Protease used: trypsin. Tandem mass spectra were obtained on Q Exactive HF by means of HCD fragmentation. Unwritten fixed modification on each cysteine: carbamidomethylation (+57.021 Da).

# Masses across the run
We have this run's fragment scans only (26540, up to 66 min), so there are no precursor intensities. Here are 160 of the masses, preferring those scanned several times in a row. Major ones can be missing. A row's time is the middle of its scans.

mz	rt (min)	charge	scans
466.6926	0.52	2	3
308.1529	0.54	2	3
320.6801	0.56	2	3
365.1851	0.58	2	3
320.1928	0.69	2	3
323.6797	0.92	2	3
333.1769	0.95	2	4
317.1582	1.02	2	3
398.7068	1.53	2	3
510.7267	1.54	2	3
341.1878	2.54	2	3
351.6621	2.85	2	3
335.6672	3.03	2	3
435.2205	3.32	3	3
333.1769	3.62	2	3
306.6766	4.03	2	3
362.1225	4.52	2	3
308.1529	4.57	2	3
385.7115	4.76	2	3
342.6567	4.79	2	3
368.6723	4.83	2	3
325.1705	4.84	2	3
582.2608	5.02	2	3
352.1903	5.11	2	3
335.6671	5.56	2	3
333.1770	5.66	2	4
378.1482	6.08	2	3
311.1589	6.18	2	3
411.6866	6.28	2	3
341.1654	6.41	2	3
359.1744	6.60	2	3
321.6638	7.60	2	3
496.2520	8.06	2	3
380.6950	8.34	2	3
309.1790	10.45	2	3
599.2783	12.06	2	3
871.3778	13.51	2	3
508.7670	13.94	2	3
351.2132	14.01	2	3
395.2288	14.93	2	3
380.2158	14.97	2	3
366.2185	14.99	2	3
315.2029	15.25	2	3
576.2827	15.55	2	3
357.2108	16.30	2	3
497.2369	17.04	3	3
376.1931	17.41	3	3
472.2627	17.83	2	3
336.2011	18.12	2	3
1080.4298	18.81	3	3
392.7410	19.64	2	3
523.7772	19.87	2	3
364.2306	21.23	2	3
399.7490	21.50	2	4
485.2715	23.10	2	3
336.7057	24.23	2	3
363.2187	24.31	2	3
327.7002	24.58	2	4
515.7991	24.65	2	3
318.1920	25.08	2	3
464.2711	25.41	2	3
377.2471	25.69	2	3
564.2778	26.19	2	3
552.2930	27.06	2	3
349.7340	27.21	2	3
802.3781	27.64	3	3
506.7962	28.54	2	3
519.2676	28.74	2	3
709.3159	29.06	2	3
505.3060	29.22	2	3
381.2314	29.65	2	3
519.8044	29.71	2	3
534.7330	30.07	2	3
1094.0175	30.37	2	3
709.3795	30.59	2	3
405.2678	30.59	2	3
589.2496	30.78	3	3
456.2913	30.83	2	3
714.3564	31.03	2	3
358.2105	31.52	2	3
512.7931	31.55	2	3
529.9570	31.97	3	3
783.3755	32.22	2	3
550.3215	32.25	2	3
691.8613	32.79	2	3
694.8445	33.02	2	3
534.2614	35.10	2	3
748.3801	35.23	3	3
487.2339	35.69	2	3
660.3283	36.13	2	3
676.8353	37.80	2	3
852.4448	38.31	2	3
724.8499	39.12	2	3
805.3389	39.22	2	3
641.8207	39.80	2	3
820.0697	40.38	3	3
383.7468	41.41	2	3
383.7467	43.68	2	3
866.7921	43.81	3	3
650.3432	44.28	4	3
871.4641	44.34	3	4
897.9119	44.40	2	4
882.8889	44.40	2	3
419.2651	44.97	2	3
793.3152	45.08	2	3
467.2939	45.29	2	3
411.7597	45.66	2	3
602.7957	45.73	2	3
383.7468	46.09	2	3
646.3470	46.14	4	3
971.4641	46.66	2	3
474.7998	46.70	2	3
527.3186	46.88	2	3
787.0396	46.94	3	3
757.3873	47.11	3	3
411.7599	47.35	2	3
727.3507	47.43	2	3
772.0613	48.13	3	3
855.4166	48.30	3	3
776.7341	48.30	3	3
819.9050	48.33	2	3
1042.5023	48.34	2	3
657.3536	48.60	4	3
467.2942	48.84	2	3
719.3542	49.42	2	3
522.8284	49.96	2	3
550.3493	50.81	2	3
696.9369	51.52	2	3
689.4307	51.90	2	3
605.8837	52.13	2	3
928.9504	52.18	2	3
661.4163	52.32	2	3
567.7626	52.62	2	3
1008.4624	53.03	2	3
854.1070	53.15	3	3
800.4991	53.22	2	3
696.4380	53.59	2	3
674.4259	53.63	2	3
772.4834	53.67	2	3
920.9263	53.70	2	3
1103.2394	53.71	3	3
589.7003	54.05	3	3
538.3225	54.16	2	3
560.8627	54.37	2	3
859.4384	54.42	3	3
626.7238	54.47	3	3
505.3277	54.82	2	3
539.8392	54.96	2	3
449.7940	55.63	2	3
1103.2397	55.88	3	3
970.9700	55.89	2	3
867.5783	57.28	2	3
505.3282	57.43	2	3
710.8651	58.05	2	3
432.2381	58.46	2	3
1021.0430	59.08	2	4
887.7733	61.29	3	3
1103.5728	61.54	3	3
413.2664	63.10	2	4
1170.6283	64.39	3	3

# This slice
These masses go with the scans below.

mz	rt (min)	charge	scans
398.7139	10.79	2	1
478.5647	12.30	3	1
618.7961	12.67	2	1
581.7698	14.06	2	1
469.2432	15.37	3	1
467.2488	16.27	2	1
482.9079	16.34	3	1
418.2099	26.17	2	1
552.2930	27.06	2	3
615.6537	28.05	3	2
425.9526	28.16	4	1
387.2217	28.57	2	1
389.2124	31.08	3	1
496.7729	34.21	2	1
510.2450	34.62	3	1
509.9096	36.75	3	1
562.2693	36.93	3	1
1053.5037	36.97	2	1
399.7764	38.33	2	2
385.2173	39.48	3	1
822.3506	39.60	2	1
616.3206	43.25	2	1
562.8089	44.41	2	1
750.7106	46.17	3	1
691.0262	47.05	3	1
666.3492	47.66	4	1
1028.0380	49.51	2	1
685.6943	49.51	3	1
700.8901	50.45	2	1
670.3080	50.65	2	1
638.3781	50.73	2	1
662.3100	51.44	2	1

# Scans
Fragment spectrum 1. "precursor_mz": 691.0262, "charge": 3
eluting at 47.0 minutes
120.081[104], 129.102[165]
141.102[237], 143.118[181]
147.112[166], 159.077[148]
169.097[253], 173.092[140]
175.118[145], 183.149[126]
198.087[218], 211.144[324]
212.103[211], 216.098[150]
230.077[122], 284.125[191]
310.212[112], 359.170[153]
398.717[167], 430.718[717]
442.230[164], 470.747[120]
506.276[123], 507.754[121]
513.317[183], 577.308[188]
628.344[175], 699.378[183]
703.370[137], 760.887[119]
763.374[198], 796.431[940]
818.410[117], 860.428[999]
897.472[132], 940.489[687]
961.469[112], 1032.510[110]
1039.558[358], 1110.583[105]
Hits:
#1 LPVPNFSAGGVATPADAALM(+15.99)R (confidence 0.99)
Marked peaks:
| m/z | ion |
|---|---|
| 175.118 | y1 |
| 506.276 | y4 |
| 577.308 | y5 |
| 763.374 | y7 |
| 860.428 | y8 |
| 430.718 | y8^2+ |
| 961.469 | y9 |
| 1032.510 | y10 |
| 211.144 | b2 |
| 310.212 | b3 |
| 940.489 | b10 |
| 1039.558 | b11 |
| 1110.583 | b12 |
| 513.317 | y5-64 |
| 628.344 | y6-64 |
| 699.378 | y7-64 |
| 796.431 | y8-64 |
| 398.717 | y8-64^2+ |
| 897.472 | y9-64 |
| 507.754 | y10-18^2+ |
| 183.149 | a2 |
| 141.102 | internal PA-28 |
| 159.077 | internal SA |
| 169.097 | internal PA |
| 173.092 | internal AT |
| 198.087 | internal SAG-18 |
| 212.103 | internal PN |
| 216.098 | internal SAG |
| 284.125 | internal PAD |
| 359.170 | internal PNF |
| 120.081 | Imm-F |

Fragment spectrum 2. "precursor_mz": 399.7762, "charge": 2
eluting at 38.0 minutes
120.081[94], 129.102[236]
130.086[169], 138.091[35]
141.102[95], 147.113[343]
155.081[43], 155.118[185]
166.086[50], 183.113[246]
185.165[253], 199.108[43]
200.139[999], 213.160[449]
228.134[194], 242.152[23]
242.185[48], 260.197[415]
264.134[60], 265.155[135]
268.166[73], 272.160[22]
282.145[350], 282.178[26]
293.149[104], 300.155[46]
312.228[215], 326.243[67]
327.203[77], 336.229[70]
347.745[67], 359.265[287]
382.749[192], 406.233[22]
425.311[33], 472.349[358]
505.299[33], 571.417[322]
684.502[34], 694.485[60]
Hits:
#1 NLVIVLK (confidence 0.99)
Marked peaks:
| m/z | ion |
|---|---|
| 147.113 | y1 |
| 260.197 | y2 |
| 359.265 | y3 |
| 472.349 | y4 |
| 571.417 | y5 |
| 684.502 | y6 |
| 228.134 | b2 |
| 327.203 | b3 |
| 129.102 | y1-18 |
| 130.086 | y1-17 |
| 242.185 | y2-18 |
| 200.139 | a2 |
| 185.165 | internal LV-28 |
| 213.160 | internal LV |
| 312.228 | internal VIV |
| 326.243 | internal LVI |
| 425.311 | internal LVIV |

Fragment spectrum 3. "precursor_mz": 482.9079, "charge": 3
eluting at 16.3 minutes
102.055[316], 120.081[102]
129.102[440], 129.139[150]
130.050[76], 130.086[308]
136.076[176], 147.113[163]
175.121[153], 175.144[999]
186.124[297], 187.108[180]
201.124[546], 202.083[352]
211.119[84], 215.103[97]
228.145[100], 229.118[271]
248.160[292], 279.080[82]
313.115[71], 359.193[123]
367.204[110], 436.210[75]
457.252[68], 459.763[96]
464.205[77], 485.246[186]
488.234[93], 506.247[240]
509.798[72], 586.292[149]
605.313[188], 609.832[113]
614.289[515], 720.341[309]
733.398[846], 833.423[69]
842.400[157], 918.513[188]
Hits:
#1 ARQEELDVEETK (confidence 0.99)
Marked peaks:
| m/z | ion |
|---|---|
| 147.113 | y1 |
| 248.160 | y2 |
| 506.247 | y4 |
| 605.313 | y5 |
| 720.341 | y6 |
| 833.423 | y7 |
| 228.145 | b2 |
| 485.246 | b4 |
| 614.289 | b5 |
| 842.400 | b7 |
| 129.102 | y1-18 |
| 130.086 | y1-17 |
| 359.193 | y3-18 |
| 488.234 | y4-18 |
| 211.119 | b2-17 |
| 457.252 | a4 |
| 586.292 | a5 |
| 102.055 | Imm-E |

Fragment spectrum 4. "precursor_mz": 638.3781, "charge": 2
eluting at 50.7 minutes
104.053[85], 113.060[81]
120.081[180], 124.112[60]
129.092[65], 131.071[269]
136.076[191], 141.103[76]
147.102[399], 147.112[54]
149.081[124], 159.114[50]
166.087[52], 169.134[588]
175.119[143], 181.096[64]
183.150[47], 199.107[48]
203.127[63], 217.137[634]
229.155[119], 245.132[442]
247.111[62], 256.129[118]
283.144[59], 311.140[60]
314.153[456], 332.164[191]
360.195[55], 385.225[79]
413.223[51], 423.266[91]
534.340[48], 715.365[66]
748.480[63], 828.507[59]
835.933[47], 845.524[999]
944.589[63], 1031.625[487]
Hits:
#1 IMSVPTLLVFR (confidence 0.98)
Marked peaks:
| m/z | ion |
|---|---|
| 175.119 | y1 |
| 534.340 | y4 |
| 845.524 | y7 |
| 423.266 | y7^2+ |
| 944.589 | y8 |
| 1031.625 | y9 |
| 245.132 | b2 |
| 332.164 | b3 |
| 314.153 | b3-18 |
| 413.223 | b4-18 |
| 217.137 | a2 |
| 181.096 | internal PT-18 |
| 199.107 | internal PT |
| 104.053 | Imm-M |
| 120.081 | Imm-F |

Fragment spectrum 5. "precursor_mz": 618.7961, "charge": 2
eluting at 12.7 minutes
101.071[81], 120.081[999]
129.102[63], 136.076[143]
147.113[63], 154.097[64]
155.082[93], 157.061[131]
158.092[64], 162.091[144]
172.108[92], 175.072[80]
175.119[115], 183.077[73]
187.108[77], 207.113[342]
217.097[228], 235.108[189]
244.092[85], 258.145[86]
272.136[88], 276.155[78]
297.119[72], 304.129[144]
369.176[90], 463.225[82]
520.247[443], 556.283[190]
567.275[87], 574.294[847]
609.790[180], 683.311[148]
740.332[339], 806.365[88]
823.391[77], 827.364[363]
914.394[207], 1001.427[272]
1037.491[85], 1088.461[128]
Hits:
#1 QADVQQYQEK (confidence 0.95)
Marked peaks:
| m/z | ion |
|---|---|
| 147.113 | y1 |
| 276.155 | y2 |
| 567.275 | y4 |
| 823.391 | y6 |
| 1037.491 | y8 |
| 129.102 | y1-18 |
| 258.145 | y2-18 |
| 806.365 | y6-17 |
| 183.077 | b2-17 |
| 297.119 | b3-18 |
| 101.071 | a1 |
| 172.108 | a2 |
| 609.790 | parent-18^2+ |
| 136.076 | Imm-Y |

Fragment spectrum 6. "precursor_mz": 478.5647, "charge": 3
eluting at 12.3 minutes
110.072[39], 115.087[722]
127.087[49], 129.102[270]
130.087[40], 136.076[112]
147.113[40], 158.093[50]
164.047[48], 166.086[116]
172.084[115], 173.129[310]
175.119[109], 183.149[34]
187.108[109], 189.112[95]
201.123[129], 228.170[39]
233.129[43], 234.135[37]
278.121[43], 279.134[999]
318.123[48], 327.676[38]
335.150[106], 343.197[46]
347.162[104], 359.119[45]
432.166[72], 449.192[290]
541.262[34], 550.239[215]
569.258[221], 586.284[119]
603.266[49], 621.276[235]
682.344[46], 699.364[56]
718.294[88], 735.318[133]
Hits:
#1 KVDENLNATNCR (confidence 0.99)
Marked peaks:
| m/z | ion |
|---|---|
| 175.119 | y1 |
| 335.150 | y2 |
| 449.192 | y3 |
| 550.239 | y4 |
| 621.276 | y5 |
| 735.318 | y6 |
| 228.170 | b2 |
| 343.197 | b3 |
| 586.284 | b5 |
| 699.364 | b6 |
| 158.093 | y1-17 |
| 318.123 | y2-17 |
| 432.166 | y3-17 |
| 603.266 | y5-18 |
| 718.294 | y6-17 |
| 569.258 | b5-17 |
| 682.344 | b6-17 |
| 541.262 | b10-18^2+ |
| 359.119 | internal DEN |

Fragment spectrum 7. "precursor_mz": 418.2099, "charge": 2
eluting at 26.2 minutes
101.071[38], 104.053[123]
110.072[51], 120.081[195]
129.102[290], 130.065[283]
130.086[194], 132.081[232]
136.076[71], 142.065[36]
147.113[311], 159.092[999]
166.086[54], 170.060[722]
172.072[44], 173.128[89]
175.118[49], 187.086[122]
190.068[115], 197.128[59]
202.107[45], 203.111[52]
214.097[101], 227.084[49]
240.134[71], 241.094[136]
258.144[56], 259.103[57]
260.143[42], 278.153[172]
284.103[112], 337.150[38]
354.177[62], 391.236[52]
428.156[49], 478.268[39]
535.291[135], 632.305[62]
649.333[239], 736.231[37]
Hits:
#1 WNGSLMK (confidence 0.99)
Marked peaks:
| m/z | ion |
|---|---|
| 147.113 | y1 |
| 278.153 | y2 |
| 391.236 | y3 |
| 478.268 | y4 |
| 535.291 | y5 |
| 649.333 | y6 |
| 129.102 | y1-18 |
| 130.086 | y1-17 |
| 260.143 | y2-18 |
| 632.305 | y6-17 |
| 284.103 | b2-17 |
| 428.156 | b4-17 |
| 172.072 | internal NG |
| 240.134 | internal GSL-18 |
| 241.094 | internal NGS-18 |
| 258.144 | internal GSL |
| 259.103 | internal NGS |
| 104.053 | Imm-M |
| 159.092 | Imm-W |

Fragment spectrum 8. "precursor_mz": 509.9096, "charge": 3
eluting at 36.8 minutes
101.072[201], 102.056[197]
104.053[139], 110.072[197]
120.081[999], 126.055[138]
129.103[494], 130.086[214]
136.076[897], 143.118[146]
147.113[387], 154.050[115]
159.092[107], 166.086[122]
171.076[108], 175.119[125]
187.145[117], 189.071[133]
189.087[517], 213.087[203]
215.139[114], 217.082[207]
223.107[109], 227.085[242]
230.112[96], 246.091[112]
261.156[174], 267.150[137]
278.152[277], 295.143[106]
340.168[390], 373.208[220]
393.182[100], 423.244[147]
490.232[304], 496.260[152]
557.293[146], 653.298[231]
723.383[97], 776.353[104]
Hits:
#1 LTQFGDNVYPDMK (confidence 0.99)
Marked peaks:
| m/z | ion |
|---|---|
| 147.113 | y1 |
| 278.152 | y2 |
| 393.182 | y3 |
| 490.232 | y4 |
| 653.298 | y5 |
| 215.139 | b2 |
| 776.353 | b7 |
| 129.103 | y1-18 |
| 130.086 | y1-17 |
| 187.145 | a2 |
| 213.087 | internal PD |
| 230.112 | internal TQ |
| 101.072 | Imm-Q |
| 104.053 | Imm-M |
| 120.081 | Imm-F |
| 136.076 | Imm-Y |

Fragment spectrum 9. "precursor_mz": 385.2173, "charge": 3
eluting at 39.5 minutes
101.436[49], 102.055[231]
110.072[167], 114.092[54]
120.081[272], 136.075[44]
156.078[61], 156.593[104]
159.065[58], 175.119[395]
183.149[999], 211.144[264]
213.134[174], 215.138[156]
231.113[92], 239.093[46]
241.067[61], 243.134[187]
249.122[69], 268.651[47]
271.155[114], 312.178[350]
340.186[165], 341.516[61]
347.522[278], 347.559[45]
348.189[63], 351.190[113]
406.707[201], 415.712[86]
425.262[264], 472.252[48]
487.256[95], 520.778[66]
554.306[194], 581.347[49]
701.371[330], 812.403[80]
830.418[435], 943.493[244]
Hits:
#1 LPIEFELHR (confidence 0.99)
Marked peaks:
| m/z | ion |
|---|---|
| 175.119 | y1 |
| 312.178 | y2 |
| 156.593 | y2^2+ |
| 425.262 | y3 |
| 213.134 | y3^2+ |
| 554.306 | y4 |
| 701.371 | y5 |
| 351.190 | y5^2+ |
| 830.418 | y6 |
| 415.712 | y6^2+ |
| 943.493 | y7 |
| 472.252 | y7^2+ |
| 520.778 | y8^2+ |
| 347.522 | y8^3+ |
| 211.144 | b2 |
| 268.651 | y4-18^2+ |
| 812.403 | y6-18 |
| 406.707 | y6-18^2+ |
| 183.149 | a2 |
| 215.138 | internal IE-28 |
| 243.134 | internal IE |
| 340.186 | internal PIE |
| 487.256 | internal PIEF |
| 102.055 | Imm-E |
| 110.072 | Imm-H |
| 120.081 | Imm-F |

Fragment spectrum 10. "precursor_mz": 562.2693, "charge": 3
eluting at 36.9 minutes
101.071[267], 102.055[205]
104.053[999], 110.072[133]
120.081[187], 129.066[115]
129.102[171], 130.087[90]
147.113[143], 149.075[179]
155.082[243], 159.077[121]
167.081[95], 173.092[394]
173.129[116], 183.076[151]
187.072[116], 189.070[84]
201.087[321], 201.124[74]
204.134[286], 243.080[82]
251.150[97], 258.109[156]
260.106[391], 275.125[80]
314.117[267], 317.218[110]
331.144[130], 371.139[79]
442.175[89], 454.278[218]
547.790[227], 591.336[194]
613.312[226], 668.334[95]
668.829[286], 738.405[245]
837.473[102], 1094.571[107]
Hits:
#1 EAMQMGAEVFHHLGK (confidence 0.99)
Marked peaks:
| m/z | ion |
|---|---|
| 147.113 | y1 |
| 204.134 | y2 |
| 317.218 | y3 |
| 454.278 | y4 |
| 591.336 | y5 |
| 738.405 | y6 |
| 837.473 | y7 |
| 1094.571 | y10 |
| 547.790 | y10^2+ |
| 613.312 | y11^2+ |
| 201.087 | b2 |
| 129.102 | y1-18 |
| 130.087 | y1-17 |
| 668.334 | y12-18^2+ |
| 668.829 | y12-17^2+ |
| 183.076 | b2-18 |
| 314.117 | b3-18 |
| 442.175 | b4-18 |
| 102.055 | a1 |
| 173.092 | a2 |
| 129.066 | internal GA |
| 189.070 | internal MG |
| 251.150 | internal HL |
| 258.109 | internal GAE |
| 260.106 | internal MQ |
| 275.125 | internal HH |
| 331.144 | internal AMQ |
| 101.071 | Imm-Q |
| 104.053 | Imm-M |
| 110.072 | Imm-H |
| 120.081 | Imm-F |

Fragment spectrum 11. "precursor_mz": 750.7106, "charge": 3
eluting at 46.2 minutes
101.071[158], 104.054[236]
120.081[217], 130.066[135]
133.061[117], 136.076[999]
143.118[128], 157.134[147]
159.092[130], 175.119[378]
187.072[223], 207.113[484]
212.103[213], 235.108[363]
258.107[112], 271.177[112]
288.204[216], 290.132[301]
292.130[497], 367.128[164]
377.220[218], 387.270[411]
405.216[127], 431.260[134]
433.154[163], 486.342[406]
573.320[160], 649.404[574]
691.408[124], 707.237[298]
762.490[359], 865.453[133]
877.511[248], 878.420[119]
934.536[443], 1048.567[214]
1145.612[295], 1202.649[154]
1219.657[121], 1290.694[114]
Hits:
#1 YAGLGEASQNGGPNGDLYVVIR (confidence 0.99)
Marked peaks:
| m/z | ion |
|---|---|
| 175.119 | y1 |
| 288.204 | y2 |
| 387.270 | y3 |
| 486.342 | y4 |
| 649.404 | y5 |
| 762.490 | y6 |
| 877.511 | y7 |
| 934.536 | y8 |
| 1048.567 | y9 |
| 573.320 | y10^2+ |
| 1202.649 | y11 |
| 235.108 | b2 |
| 292.130 | b3 |
| 405.216 | b4 |
| 271.177 | y2-17 |
| 207.113 | a2 |
| 377.220 | a4 |
| 187.072 | internal GE |
| 212.103 | internal PN |
| 258.107 | internal GEA |
| 101.071 | Imm-Q |
| 136.076 | Imm-Y |

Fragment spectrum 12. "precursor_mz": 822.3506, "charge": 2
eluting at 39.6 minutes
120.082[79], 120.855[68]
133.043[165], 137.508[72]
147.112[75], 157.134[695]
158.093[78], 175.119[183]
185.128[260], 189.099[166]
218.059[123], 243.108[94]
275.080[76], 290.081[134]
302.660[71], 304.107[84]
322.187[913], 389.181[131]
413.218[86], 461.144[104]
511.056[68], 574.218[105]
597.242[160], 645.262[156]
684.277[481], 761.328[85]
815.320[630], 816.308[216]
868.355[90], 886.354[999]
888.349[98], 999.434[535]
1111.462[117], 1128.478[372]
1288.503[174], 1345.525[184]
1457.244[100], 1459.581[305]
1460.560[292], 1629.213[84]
Hits:
#1 ALGGGCELAMSCDFR (confidence 0.99)
Marked peaks:
| m/z | ion |
|---|---|
| 175.119 | y1 |
| 322.187 | y2 |
| 597.242 | y4 |
| 684.277 | y5 |
| 815.320 | y6 |
| 886.354 | y7 |
| 999.434 | y8 |
| 1128.478 | y9 |
| 1288.503 | y10 |
| 1345.525 | y11 |
| 1459.581 | y13 |
| 185.128 | b2 |
| 645.262 | b7 |
| 158.093 | y1-17 |
| 868.355 | y7-18 |
| 1111.462 | y9-17 |
| 157.134 | a2 |
| 218.059 | internal GC |
| 275.080 | internal GGC |
| 290.081 | internal CE |
| 120.082 | Imm-F |
| 133.043 | Imm-C(cam) |

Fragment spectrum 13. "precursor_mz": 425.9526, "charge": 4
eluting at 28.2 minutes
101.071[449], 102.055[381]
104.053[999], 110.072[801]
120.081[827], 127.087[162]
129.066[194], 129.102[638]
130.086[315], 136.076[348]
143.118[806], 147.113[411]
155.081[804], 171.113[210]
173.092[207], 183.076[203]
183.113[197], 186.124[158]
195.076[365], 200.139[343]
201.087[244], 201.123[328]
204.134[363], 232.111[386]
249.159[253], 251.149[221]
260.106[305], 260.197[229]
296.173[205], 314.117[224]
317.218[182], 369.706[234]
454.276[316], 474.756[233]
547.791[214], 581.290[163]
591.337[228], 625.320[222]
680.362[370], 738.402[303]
Against scan 10, the neutral mass is about 16.00 Da heavier. The peaks in common include scan 10's b2, y1, y2, y3, y4, y5, y6 and y10^2+.
Hits:
#1 EAMQM(+15.99)GAEVFHHLGK (confidence 0.90)
#2 EAM(+15.99)QMGAEVFHHLGK (confidence 0.05)
Marked peaks, taking the likeliest candidate:
| m/z | ion |
|---|---|
| 147.113 | y1 |
| 204.134 | y2 |
| 317.218 | y3 |
| 454.276 | y4 |
| 591.337 | y5 |
| 296.173 | y5^2+ |
| 738.402 | y6 |
| 369.706 | y6^2+ |
| 547.791 | y10^2+ |
| 201.087 | b2 |
| 129.102 | y1-18 |
| 130.086 | y1-17 |
| 186.124 | y2-18 |
| 474.756 | y8-18^2+ |
| 183.076 | b2-18 |
| 314.117 | b3-18 |
| 102.055 | a1 |
| 173.092 | a2 |
| 129.066 | internal GA |
| 143.118 | internal LG-28 |
| 171.113 | internal LG |
| 232.111 | internal MQ-28 |
| 251.149 | internal HL |
| 260.106 | internal MQ |
| 101.071 | Imm-Q |
| 104.053 | Imm-M |
| 110.072 | Imm-H |
| 120.081 | Imm-F |

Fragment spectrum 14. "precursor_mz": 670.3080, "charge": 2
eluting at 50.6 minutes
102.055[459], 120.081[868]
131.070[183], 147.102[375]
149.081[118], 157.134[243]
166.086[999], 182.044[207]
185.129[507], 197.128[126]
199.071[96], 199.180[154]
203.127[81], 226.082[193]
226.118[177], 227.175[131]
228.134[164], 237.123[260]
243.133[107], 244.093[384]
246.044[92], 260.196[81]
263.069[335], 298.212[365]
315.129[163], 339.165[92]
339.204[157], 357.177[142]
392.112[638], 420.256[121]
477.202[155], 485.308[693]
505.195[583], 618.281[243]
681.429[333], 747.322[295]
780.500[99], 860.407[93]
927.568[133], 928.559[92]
Hits:
#1 DM(+15.99)ELIELNEAF (confidence 0.99)
Marked peaks:
| m/z | ion |
|---|---|
| 166.086 | y1 |
| 237.123 | y2 |
| 263.069 | b2 |
| 392.112 | b3 |
| 505.195 | b4 |
| 618.281 | b5 |
| 747.322 | b6 |
| 860.407 | b7 |
| 199.071 | b2-64 |
| 477.202 | a4 |
| 199.180 | internal LI-28 |
| 226.082 | internal NE-18 |
| 227.175 | internal LI |
| 228.134 | internal LN |
| 243.133 | internal EL |
| 244.093 | internal NE |
| 315.129 | internal NEA |
| 339.165 | internal ELN-18 |
| 357.177 | internal ELN |
| 102.055 | Imm-E |
| 120.081 | Imm-F |

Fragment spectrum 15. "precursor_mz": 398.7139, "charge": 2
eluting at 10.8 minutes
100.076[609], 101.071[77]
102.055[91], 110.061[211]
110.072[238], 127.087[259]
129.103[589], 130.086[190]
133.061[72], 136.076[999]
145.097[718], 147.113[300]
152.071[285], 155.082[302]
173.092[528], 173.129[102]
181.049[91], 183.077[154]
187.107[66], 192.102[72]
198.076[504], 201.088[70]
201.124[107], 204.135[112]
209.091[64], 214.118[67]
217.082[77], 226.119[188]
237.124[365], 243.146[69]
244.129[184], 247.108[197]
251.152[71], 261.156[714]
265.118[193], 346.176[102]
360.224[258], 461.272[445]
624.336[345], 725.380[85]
Hits:
#1 ATYTVNK (confidence 0.99)
Marked peaks:
| m/z | ion |
|---|---|
| 147.113 | y1 |
| 261.156 | y2 |
| 360.224 | y3 |
| 461.272 | y4 |
| 624.336 | y5 |
| 725.380 | y6 |
| 173.092 | b2 |
| 129.103 | y1-18 |
| 130.086 | y1-17 |
| 243.146 | y2-18 |
| 244.129 | y2-17 |
| 155.082 | b2-18 |
| 145.097 | a2 |
| 173.129 | internal TV-28 |
| 201.124 | internal TV |
| 214.118 | internal VN |
| 237.124 | internal TY-28 |
| 247.108 | internal TY-18 |
| 265.118 | internal TY |
| 136.076 | Imm-Y |

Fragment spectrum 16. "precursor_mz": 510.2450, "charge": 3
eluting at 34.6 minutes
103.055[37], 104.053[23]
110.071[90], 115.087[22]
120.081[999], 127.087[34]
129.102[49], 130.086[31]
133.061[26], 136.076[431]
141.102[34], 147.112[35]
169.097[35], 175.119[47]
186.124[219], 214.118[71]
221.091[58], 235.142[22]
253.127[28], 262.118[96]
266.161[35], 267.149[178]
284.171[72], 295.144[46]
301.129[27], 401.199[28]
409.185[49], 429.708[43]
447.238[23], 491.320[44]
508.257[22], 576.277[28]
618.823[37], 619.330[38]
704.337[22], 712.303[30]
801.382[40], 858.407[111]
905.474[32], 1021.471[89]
Hits:
#1 FFNVYGPQEYHK (confidence 0.99)
Marked peaks:
| m/z | ion |
|---|---|
| 147.112 | y1 |
| 284.171 | y2 |
| 447.238 | y3 |
| 576.277 | y4 |
| 704.337 | y5 |
| 801.382 | y6 |
| 401.199 | y6^2+ |
| 858.407 | y7 |
| 429.708 | y7^2+ |
| 1021.471 | y8 |
| 295.144 | b2 |
| 409.185 | b3 |
| 508.257 | b4 |
| 129.102 | y1-18 |
| 130.086 | y1-17 |
| 266.161 | y2-18 |
| 267.149 | a2 |
| 186.124 | internal NV-28 |
| 214.118 | internal NV |
| 221.091 | internal YG |
| 262.118 | internal FN |
| 301.129 | internal YH |
| 110.071 | Imm-H |
| 120.081 | Imm-F |
| 136.076 | Imm-Y |

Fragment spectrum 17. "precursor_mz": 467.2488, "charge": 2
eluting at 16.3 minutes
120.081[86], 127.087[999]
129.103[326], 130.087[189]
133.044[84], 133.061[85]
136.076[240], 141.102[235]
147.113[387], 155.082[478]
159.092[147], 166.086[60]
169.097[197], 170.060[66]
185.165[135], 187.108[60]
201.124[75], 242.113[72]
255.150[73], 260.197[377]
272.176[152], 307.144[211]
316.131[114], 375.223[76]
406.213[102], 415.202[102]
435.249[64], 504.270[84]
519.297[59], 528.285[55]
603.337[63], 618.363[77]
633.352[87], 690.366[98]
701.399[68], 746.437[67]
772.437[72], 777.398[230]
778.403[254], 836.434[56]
Hits:
#1 PAM(+15.99)VIVCK (confidence 0.99)
Marked peaks:
| m/z | ion |
|---|---|
| 147.113 | y1 |
| 307.144 | y2 |
| 406.213 | y3 |
| 519.297 | y4 |
| 618.363 | y5 |
| 836.434 | y7 |
| 169.097 | b2 |
| 316.131 | b3 |
| 415.202 | b4 |
| 528.285 | b5 |
| 129.103 | y1-18 |
| 130.087 | y1-17 |
| 701.399 | y6-64 |
| 772.437 | y7-64 |
| 141.102 | a2 |
| 435.249 | parent-64^2+ |
| 133.044 | Imm-C(cam) |

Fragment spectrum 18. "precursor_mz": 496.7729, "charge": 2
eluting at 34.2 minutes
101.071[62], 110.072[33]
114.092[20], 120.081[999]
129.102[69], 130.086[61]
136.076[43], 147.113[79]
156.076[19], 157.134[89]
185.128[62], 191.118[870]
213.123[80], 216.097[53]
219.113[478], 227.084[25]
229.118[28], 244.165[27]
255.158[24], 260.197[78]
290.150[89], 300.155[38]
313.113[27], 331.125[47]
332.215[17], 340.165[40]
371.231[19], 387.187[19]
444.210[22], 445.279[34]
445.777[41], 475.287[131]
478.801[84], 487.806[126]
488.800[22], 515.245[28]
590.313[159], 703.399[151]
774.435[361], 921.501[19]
Hits:
#1 AFALDSQLK (confidence 0.99)
Marked peaks:
| m/z | ion |
|---|---|
| 147.113 | y1 |
| 260.197 | y2 |
| 475.287 | y4 |
| 590.313 | y5 |
| 703.399 | y6 |
| 774.435 | y7 |
| 921.501 | y8 |
| 219.113 | b2 |
| 290.150 | b3 |
| 129.102 | y1-18 |
| 130.086 | y1-17 |
| 371.231 | y3-17 |
| 191.118 | a2 |
| 157.134 | internal AL-28 |
| 185.128 | internal AL |
| 216.097 | internal SQ |
| 229.118 | internal LD |
| 300.155 | internal ALD |
| 313.113 | internal DSQ-18 |
| 331.125 | internal DSQ |
| 387.187 | internal ALDS |
| 444.210 | internal LDSQ |
| 101.071 | Imm-Q |
| 120.081 | Imm-F |

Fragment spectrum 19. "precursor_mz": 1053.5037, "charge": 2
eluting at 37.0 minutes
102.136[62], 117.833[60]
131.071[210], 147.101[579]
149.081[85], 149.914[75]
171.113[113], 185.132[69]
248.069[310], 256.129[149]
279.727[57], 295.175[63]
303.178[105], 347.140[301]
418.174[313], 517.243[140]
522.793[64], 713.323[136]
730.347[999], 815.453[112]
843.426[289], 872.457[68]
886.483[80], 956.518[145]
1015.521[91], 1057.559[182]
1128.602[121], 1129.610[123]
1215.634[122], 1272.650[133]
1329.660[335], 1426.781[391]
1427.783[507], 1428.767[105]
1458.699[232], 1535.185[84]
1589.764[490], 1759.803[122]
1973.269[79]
Hits:
#1 SCVAVMEGGSATIIPNSEGAR (confidence 0.99)
Marked peaks:
| m/z | ion |
|---|---|
| 303.178 | y3 |
| 730.347 | y7 |
| 843.426 | y8 |
| 956.518 | y9 |
| 1057.559 | y10 |
| 1128.602 | y11 |
| 1215.634 | y12 |
| 1272.650 | y13 |
| 1329.660 | y14 |
| 1458.699 | y15 |
| 1589.764 | y16 |
| 248.069 | b2 |
| 347.140 | b3 |
| 418.174 | b4 |
| 517.243 | b5 |
| 713.323 | y7-17 |
| 171.113 | internal VA |
| 1129.610 | y11 M+1 |

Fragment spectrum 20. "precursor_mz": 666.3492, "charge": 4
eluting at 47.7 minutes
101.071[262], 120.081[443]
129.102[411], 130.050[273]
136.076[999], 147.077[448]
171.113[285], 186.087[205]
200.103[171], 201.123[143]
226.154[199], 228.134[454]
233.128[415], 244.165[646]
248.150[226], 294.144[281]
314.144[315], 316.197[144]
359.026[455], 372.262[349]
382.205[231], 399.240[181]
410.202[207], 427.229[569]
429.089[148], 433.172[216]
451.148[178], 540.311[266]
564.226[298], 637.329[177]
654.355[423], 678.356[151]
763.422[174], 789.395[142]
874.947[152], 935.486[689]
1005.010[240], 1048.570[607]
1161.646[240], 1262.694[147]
Hits:
#1 IGGAQINPYGDLNSTIIGDDYIKPK (confidence 0.99)
Marked peaks:
| m/z | ion |
|---|---|
| 244.165 | y2 |
| 372.262 | y3 |
| 763.422 | y6 |
| 935.486 | y8 |
| 1048.570 | y9 |
| 1161.646 | y10 |
| 1262.694 | y11 |
| 874.947 | y16^2+ |
| 1005.010 | y18^2+ |
| 171.113 | b2 |
| 228.134 | b3 |
| 427.229 | b5 |
| 540.311 | b6 |
| 654.355 | b7 |
| 129.102 | y1-18 |
| 226.154 | y2-18 |
| 316.197 | y5-17^2+ |
| 410.202 | b5-17 |
| 637.329 | b7-17 |
| 186.087 | internal GGA |
| 200.103 | internal AQ |
| 314.144 | internal GGAQ |
| 433.172 | internal PYGD |
| 451.148 | internal GDDY |
| 101.071 | Imm-Q |
| 136.076 | Imm-Y |

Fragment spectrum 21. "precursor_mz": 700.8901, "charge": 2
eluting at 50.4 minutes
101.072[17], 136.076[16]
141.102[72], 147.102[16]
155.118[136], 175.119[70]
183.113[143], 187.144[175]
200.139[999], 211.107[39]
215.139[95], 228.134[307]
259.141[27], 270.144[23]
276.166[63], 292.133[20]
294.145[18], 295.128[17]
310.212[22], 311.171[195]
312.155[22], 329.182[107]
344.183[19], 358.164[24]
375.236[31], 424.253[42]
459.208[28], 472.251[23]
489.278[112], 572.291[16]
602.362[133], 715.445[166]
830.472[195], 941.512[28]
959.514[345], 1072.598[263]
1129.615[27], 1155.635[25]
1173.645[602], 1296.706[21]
Hits:
#1 NITLEDLINVTR (confidence 0.99)
Marked peaks:
| m/z | ion |
|---|---|
| 175.119 | y1 |
| 276.166 | y2 |
| 375.236 | y3 |
| 489.278 | y4 |
| 602.362 | y5 |
| 715.445 | y6 |
| 830.472 | y7 |
| 959.514 | y8 |
| 1072.598 | y9 |
| 1173.645 | y10 |
| 228.134 | b2 |
| 329.182 | b3 |
| 259.141 | y2-17 |
| 472.251 | y4-17 |
| 941.512 | y8-18 |
| 1155.635 | y10-18 |
| 211.107 | b2-17 |
| 311.171 | b3-18 |
| 312.155 | b3-17 |
| 424.253 | b4-18 |
| 200.139 | a2 |
| 187.144 | internal IT-28 |
| 215.139 | internal IT |
| 344.183 | internal TLE |
| 459.208 | internal TLED |

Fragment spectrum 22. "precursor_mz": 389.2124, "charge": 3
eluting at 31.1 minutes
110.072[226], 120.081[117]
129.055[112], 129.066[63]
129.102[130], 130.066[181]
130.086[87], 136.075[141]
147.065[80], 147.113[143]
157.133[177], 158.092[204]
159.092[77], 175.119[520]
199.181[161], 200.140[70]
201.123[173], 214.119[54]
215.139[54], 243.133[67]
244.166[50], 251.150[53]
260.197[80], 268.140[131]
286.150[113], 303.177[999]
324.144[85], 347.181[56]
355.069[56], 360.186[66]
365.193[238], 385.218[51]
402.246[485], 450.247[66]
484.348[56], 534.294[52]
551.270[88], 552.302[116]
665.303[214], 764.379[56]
Hits:
#1 NLHWNVVGAR (confidence 0.99)
Marked peaks:
| m/z | ion |
|---|---|
| 175.119 | y1 |
| 303.177 | y3 |
| 402.246 | y4 |
| 365.193 | b3 |
| 551.270 | b4 |
| 764.379 | b6 |
| 158.092 | y1-17 |
| 286.150 | y3-17 |
| 385.218 | y4-17 |
| 347.181 | b3-18 |
| 200.140 | a2 |
| 129.066 | internal GA |
| 214.119 | internal NV |
| 251.150 | internal LH |
| 324.144 | internal HW |
| 110.072 | Imm-H |
| 159.092 | Imm-W |

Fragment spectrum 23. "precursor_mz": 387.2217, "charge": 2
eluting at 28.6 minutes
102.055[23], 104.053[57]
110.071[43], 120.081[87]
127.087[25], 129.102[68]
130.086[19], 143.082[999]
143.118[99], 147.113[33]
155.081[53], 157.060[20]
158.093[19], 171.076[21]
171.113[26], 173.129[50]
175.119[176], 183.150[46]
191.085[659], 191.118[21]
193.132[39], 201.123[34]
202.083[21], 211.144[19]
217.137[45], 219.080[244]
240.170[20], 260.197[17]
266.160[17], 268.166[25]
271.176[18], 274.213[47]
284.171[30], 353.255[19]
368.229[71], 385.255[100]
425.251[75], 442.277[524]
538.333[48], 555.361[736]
Hits:
#1 SMLGPIR (confidence 0.98)
Marked peaks:
| m/z | ion |
|---|---|
| 175.119 | y1 |
| 385.255 | y3 |
| 442.277 | y4 |
| 555.361 | y5 |
| 219.080 | b2 |
| 158.093 | y1-17 |
| 271.176 | y2-17 |
| 368.229 | y3-17 |
| 425.251 | y4-17 |
| 538.333 | y5-17 |
| 191.085 | a2 |
| 127.087 | internal GP-28 |
| 143.118 | internal LG-28 |
| 155.081 | internal GP |
| 171.113 | internal LG |
| 183.150 | internal PI-28 |
| 211.144 | internal PI |
| 268.166 | internal LGP |
| 104.053 | Imm-M |

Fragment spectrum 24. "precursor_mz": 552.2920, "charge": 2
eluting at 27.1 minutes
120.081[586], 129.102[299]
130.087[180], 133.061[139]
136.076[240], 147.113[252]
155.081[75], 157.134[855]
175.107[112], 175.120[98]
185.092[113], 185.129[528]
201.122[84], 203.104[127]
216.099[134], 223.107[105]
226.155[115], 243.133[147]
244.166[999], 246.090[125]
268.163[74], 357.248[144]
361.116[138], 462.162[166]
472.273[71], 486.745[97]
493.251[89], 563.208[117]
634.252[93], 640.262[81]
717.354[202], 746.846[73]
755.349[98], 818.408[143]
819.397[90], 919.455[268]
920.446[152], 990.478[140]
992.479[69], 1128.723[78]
Hits:
#1 LATTNMDIPK (confidence 0.99)
Marked peaks:
| m/z | ion |
|---|---|
| 147.113 | y1 |
| 244.166 | y2 |
| 357.248 | y3 |
| 472.273 | y4 |
| 717.354 | y6 |
| 818.408 | y7 |
| 919.455 | y8 |
| 185.129 | b2 |
| 129.102 | y1-18 |
| 130.087 | y1-17 |
| 226.155 | y2-18 |
| 486.745 | y9-18^2+ |
| 268.163 | b3-18 |
| 157.134 | a2 |
| 175.107 | internal TT-28 |
| 185.092 | internal TT-18 |
| 203.104 | internal TT |
| 216.099 | internal TN |
| 246.090 | internal NM |
| 361.116 | internal NMD |
| 462.162 | internal TNMD |

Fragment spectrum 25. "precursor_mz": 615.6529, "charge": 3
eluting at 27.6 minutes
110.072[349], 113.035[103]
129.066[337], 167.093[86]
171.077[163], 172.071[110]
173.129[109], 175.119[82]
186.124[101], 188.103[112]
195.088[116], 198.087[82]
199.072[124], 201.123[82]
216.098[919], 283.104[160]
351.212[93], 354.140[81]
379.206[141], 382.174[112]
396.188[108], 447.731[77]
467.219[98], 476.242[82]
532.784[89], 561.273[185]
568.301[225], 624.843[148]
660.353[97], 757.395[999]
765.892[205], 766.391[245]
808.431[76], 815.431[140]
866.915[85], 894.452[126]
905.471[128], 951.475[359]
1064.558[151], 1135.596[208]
Hits:
#1 TNVN(-17.03)GGAIALGHPVGASGNR (confidence 0.70)
#2 anything else (confidence 0.30)
Marked peaks:
| m/z | ion |
|---|---|
| 175.119 | y1 |
| 561.273 | y6 |
| 757.395 | y8 |
| 447.731 | y9^2+ |
| 476.242 | y10^2+ |
| 1064.558 | y11 |
| 532.784 | y11^2+ |
| 1135.596 | y12 |
| 568.301 | y12^2+ |
| 624.843 | y13^2+ |
| 765.892 | y17^2+ |
| 815.431 | y18^2+ |
| 216.098 | b2 |
| 198.087 | b2-18 |
| 199.072 | b2-17 |
| 188.103 | a2 |
| 129.066 | internal GA |
| 167.093 | internal GH-28 |
| 172.071 | internal GN |
| 195.088 | internal GH |
| 283.104 | internal N(-17.03)GGA |
| 379.206 | internal ALGH |
| 110.072 | Imm-H |
| 766.391 | y17^2+ M+1 |

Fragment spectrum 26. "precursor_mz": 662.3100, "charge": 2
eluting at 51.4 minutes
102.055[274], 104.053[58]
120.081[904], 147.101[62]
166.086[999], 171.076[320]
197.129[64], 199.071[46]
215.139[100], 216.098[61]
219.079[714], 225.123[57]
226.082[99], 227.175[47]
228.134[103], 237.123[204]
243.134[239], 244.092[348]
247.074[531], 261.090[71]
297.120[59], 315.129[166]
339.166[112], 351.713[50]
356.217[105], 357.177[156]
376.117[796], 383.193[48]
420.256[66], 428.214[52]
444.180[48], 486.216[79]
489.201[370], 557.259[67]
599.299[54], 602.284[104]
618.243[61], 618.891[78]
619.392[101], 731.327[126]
Against scan 14, the neutral mass is about 16.00 Da lighter. Recurring here: that scan's y1 and y2. Shifted by that mass: that scan's b2 to 247.074, b3 to 376.117, b4 to 489.201, b5 to 602.284, b6 to 731.327.
Hits:
#1 DMELIELNEAF (confidence 0.99)
Marked peaks:
| m/z | ion |
|---|---|
| 166.086 | y1 |
| 237.123 | y2 |
| 247.074 | b2 |
| 376.117 | b3 |
| 489.201 | b4 |
| 602.284 | b5 |
| 731.327 | b6 |
| 219.079 | a2 |
| 215.139 | internal EL-28 |
| 216.098 | internal NE-28 |
| 225.123 | internal EL-18 |
| 226.082 | internal NE-18 |
| 227.175 | internal LI |
| 228.134 | internal LN |
| 243.134 | internal EL |
| 244.092 | internal NE |
| 261.090 | internal ME |
| 297.120 | internal NEA-18 |
| 315.129 | internal NEA |
| 339.166 | internal ELN-18 |
| 356.217 | internal ELI |
| 357.177 | internal ELN |
| 428.214 | internal LNEA |
| 486.216 | internal ELNE |
| 102.055 | Imm-E |
| 104.053 | Imm-M |
| 120.081 | Imm-F |

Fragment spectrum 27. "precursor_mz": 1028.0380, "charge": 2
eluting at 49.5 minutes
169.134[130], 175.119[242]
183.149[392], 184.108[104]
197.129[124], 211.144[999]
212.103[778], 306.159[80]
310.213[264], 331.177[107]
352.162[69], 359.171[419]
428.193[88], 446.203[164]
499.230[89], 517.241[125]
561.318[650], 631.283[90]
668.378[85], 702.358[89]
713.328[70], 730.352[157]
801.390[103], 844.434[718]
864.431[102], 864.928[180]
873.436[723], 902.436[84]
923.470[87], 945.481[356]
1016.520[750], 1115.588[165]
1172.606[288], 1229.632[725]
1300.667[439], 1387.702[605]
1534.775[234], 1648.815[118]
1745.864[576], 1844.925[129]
Compared with scan 1, this peptide measures about 16.00 Da lighter. Recurring here: scan 1's b2, b3 and y1. Moved by the same mass: that scan's y5 to 561.318, y8 to 844.434, y9 to 945.481, y10 to 1016.520.
Hits:
#1 LPVPNFSAGGVATPADAALMR (confidence 0.99)
Marked peaks:
| m/z | ion |
|---|---|
| 175.119 | y1 |
| 306.159 | y2 |
| 561.318 | y5 |
| 844.434 | y8 |
| 945.481 | y9 |
| 1016.520 | y10 |
| 1115.588 | y11 |
| 1172.606 | y12 |
| 1229.632 | y13 |
| 1300.667 | y14 |
| 1387.702 | y15 |
| 1534.775 | y16 |
| 1648.815 | y17 |
| 1745.864 | y18 |
| 873.436 | y18^2+ |
| 1844.925 | y19 |
| 211.144 | b2 |
| 310.213 | b3 |
| 668.378 | b6 |
| 730.352 | y7-17 |
| 864.431 | y18-18^2+ |
| 864.928 | y18-17^2+ |
| 923.470 | b10-17 |
| 183.149 | a2 |
| 169.134 | internal PV-28 |
| 184.108 | internal PN-28 |
| 197.129 | internal PV |
| 212.103 | internal PN |
| 359.171 | internal PNF |
| 446.203 | internal PNFS |
| 517.241 | internal PNFSA |

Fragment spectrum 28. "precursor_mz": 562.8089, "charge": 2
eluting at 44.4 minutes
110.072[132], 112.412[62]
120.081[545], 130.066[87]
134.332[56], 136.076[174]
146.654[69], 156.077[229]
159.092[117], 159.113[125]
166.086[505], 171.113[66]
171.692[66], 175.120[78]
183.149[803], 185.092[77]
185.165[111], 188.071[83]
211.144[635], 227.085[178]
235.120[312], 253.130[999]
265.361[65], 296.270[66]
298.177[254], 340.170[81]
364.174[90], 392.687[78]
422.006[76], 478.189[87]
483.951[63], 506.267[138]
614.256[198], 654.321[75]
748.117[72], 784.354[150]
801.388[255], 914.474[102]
Hits:
#1 LPIFSGSGLPH (confidence 0.99)
Marked peaks:
| m/z | ion |
|---|---|
| 156.077 | y1 |
| 253.130 | y2 |
| 654.321 | y7 |
| 801.388 | y8 |
| 914.474 | y9 |
| 506.267 | y10^2+ |
| 211.144 | b2 |
| 235.120 | y2-18 |
| 183.149 | a2 |
| 171.113 | internal GL |
| 110.072 | Imm-H |
| 120.081 | Imm-F |

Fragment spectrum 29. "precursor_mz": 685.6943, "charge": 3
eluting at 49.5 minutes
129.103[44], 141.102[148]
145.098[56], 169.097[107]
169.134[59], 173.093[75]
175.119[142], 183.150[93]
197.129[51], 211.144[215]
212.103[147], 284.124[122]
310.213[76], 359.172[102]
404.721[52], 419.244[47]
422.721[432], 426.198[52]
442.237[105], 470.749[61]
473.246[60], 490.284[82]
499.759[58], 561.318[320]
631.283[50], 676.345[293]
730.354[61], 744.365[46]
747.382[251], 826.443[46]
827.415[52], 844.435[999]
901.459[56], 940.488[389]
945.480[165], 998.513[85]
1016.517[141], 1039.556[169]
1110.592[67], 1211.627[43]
Same neutral mass as scan 27, at another charge and at about the same time. The peaks in common include scan 27's b2, b3, y1, y5, y8, y9 and y10.
Hits:
#1 LPVPNFSAGGVATPADAALMR (confidence 0.98)
Marked peaks:
| m/z | ion |
|---|---|
| 175.119 | y1 |
| 419.244 | y3 |
| 490.284 | y4 |
| 561.318 | y5 |
| 676.345 | y6 |
| 747.382 | y7 |
| 844.435 | y8 |
| 422.721 | y8^2+ |
| 945.480 | y9 |
| 473.246 | y9^2+ |
| 1016.517 | y10 |
| 211.144 | b2 |
| 310.213 | b3 |
| 826.443 | b8 |
| 940.488 | b10 |
| 1039.556 | b11 |
| 1110.592 | b12 |
| 730.354 | y7-17 |
| 827.415 | y8-17 |
| 998.513 | y10-18 |
| 499.759 | y10-18^2+ |
| 183.150 | a2 |
| 141.102 | internal PA-28 |
| 145.098 | internal AT-28 |
| 169.097 | internal PA |
| 169.134 | internal PV-28 |
| 173.093 | internal AT |
| 197.129 | internal PV |
| 212.103 | internal PN |
| 284.124 | internal PAD |
| 359.172 | internal PNF |
| 426.198 | internal PADAA |

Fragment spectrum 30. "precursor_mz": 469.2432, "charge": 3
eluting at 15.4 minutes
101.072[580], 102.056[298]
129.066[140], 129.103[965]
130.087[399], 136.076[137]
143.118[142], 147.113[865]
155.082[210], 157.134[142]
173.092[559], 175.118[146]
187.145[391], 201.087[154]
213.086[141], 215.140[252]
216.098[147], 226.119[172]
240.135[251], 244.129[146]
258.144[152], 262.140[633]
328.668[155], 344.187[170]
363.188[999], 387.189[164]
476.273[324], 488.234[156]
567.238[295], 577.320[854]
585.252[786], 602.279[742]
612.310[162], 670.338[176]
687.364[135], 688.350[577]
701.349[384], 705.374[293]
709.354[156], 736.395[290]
Hits:
#1 KEETNVQTLTDK (confidence 0.99)
Marked peaks:
| m/z | ion |
|---|---|
| 147.113 | y1 |
| 262.140 | y2 |
| 363.188 | y3 |
| 476.273 | y4 |
| 577.320 | y5 |
| 705.374 | y6 |
| 258.144 | b2 |
| 387.189 | b3 |
| 488.234 | b4 |
| 602.279 | b5 |
| 701.349 | b6 |
| 129.103 | y1-18 |
| 130.087 | y1-17 |
| 244.129 | y2-18 |
| 173.092 | y3-18^2+ |
| 687.364 | y6-18 |
| 688.350 | y6-17 |
| 344.187 | y6-18^2+ |
| 240.135 | b2-18 |
| 585.252 | b5-17 |
| 187.145 | internal TL-28 |
| 215.140 | internal TL |
| 216.098 | internal TN |
| 101.072 | Imm-Q |
| 102.056 | Imm-E |

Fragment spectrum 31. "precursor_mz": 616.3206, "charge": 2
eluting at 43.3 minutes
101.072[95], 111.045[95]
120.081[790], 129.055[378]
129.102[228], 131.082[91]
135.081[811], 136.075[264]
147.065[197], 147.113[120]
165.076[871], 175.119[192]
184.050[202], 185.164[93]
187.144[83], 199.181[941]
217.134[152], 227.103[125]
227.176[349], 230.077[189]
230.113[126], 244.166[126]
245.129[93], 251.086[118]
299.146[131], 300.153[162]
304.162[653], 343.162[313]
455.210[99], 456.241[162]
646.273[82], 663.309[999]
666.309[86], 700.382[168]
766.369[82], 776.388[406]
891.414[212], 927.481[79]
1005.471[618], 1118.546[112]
Hits:
#1 LLNDLPFDER (confidence 0.99)
Marked peaks:
| m/z | ion |
|---|---|
| 175.119 | y1 |
| 304.162 | y2 |
| 663.309 | y5 |
| 776.388 | y6 |
| 891.414 | y7 |
| 1005.471 | y8 |
| 1118.546 | y9 |
| 227.176 | b2 |
| 456.241 | b4 |
| 646.273 | y5-17 |
| 199.181 | a2 |
| 217.134 | internal PF-28 |
| 230.077 | internal ND |
| 245.129 | internal PF |
| 343.162 | internal LND |
| 120.081 | Imm-F |

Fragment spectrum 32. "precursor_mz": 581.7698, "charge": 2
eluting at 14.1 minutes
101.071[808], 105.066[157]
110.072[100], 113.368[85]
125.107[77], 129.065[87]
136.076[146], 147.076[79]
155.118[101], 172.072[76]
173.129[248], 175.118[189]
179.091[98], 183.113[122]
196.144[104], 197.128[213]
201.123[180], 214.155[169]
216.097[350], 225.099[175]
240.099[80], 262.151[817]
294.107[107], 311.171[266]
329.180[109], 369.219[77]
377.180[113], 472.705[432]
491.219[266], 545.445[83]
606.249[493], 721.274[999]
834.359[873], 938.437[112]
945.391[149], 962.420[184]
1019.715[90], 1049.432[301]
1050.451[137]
Hits:
#1 LSQLDDNDSR (confidence 0.99)
Marked peaks:
| m/z | ion |
|---|---|
| 175.118 | y1 |
| 262.151 | y2 |
| 377.180 | y3 |
| 491.219 | y4 |
| 606.249 | y5 |
| 721.274 | y6 |
| 834.359 | y7 |
| 962.420 | y8 |
| 1049.432 | y9 |
| 201.123 | b2 |
| 329.180 | b3 |
| 945.391 | y8-17 |
| 472.705 | y8-18^2+ |
| 183.113 | b2-18 |
| 311.171 | b3-18 |
| 173.129 | a2 |
| 216.097 | internal SQ |
| 101.071 | Imm-Q |

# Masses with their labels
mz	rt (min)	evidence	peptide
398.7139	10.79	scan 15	ATYTVNK
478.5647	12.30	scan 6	KVDENLNATNCR
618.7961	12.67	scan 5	QADVQQYQEK
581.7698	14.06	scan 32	LSQLDDNDSR
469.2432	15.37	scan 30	KEETNVQTLTDK
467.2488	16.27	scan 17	PAM(+15.99)VIVCK
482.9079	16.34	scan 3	ARQEELDVEETK
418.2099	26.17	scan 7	WNGSLMK
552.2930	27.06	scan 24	LATTNMDIPK
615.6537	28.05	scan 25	TNVN(-17.03)GGAIALGHPVGASGNR (uncertain)
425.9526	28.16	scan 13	EAMQM(+15.99)GAEVFHHLGK (site uncertain)
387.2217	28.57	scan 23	SMLGPIR
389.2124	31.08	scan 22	NLHWNVVGAR
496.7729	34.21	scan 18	AFALDSQLK
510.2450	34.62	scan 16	FFNVYGPQEYHK
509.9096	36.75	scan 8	LTQFGDNVYPDMK
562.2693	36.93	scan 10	EAMQMGAEVFHHLGK
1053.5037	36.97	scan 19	SCVAVMEGGSATIIPNSEGAR
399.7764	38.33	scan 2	NLVIVLK
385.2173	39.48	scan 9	LPIEFELHR
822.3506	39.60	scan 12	ALGGGCELAMSCDFR
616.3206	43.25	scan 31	LLNDLPFDER
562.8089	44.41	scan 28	LPIFSGSGLPH
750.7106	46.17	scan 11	YAGLGEASQNGGPNGDLYVVIR
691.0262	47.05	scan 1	LPVPNFSAGGVATPADAALM(+15.99)R
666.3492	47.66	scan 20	IGGAQINPYGDLNSTIIGDDYIKPK
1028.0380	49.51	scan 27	LPVPNFSAGGVATPADAALMR
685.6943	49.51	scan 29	LPVPNFSAGGVATPADAALMR
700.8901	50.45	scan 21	NITLEDLINVTR
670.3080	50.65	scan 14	DM(+15.99)ELIELNEAF
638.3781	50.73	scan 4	IMSVPTLLVFR
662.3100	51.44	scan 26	DMELIELNEAF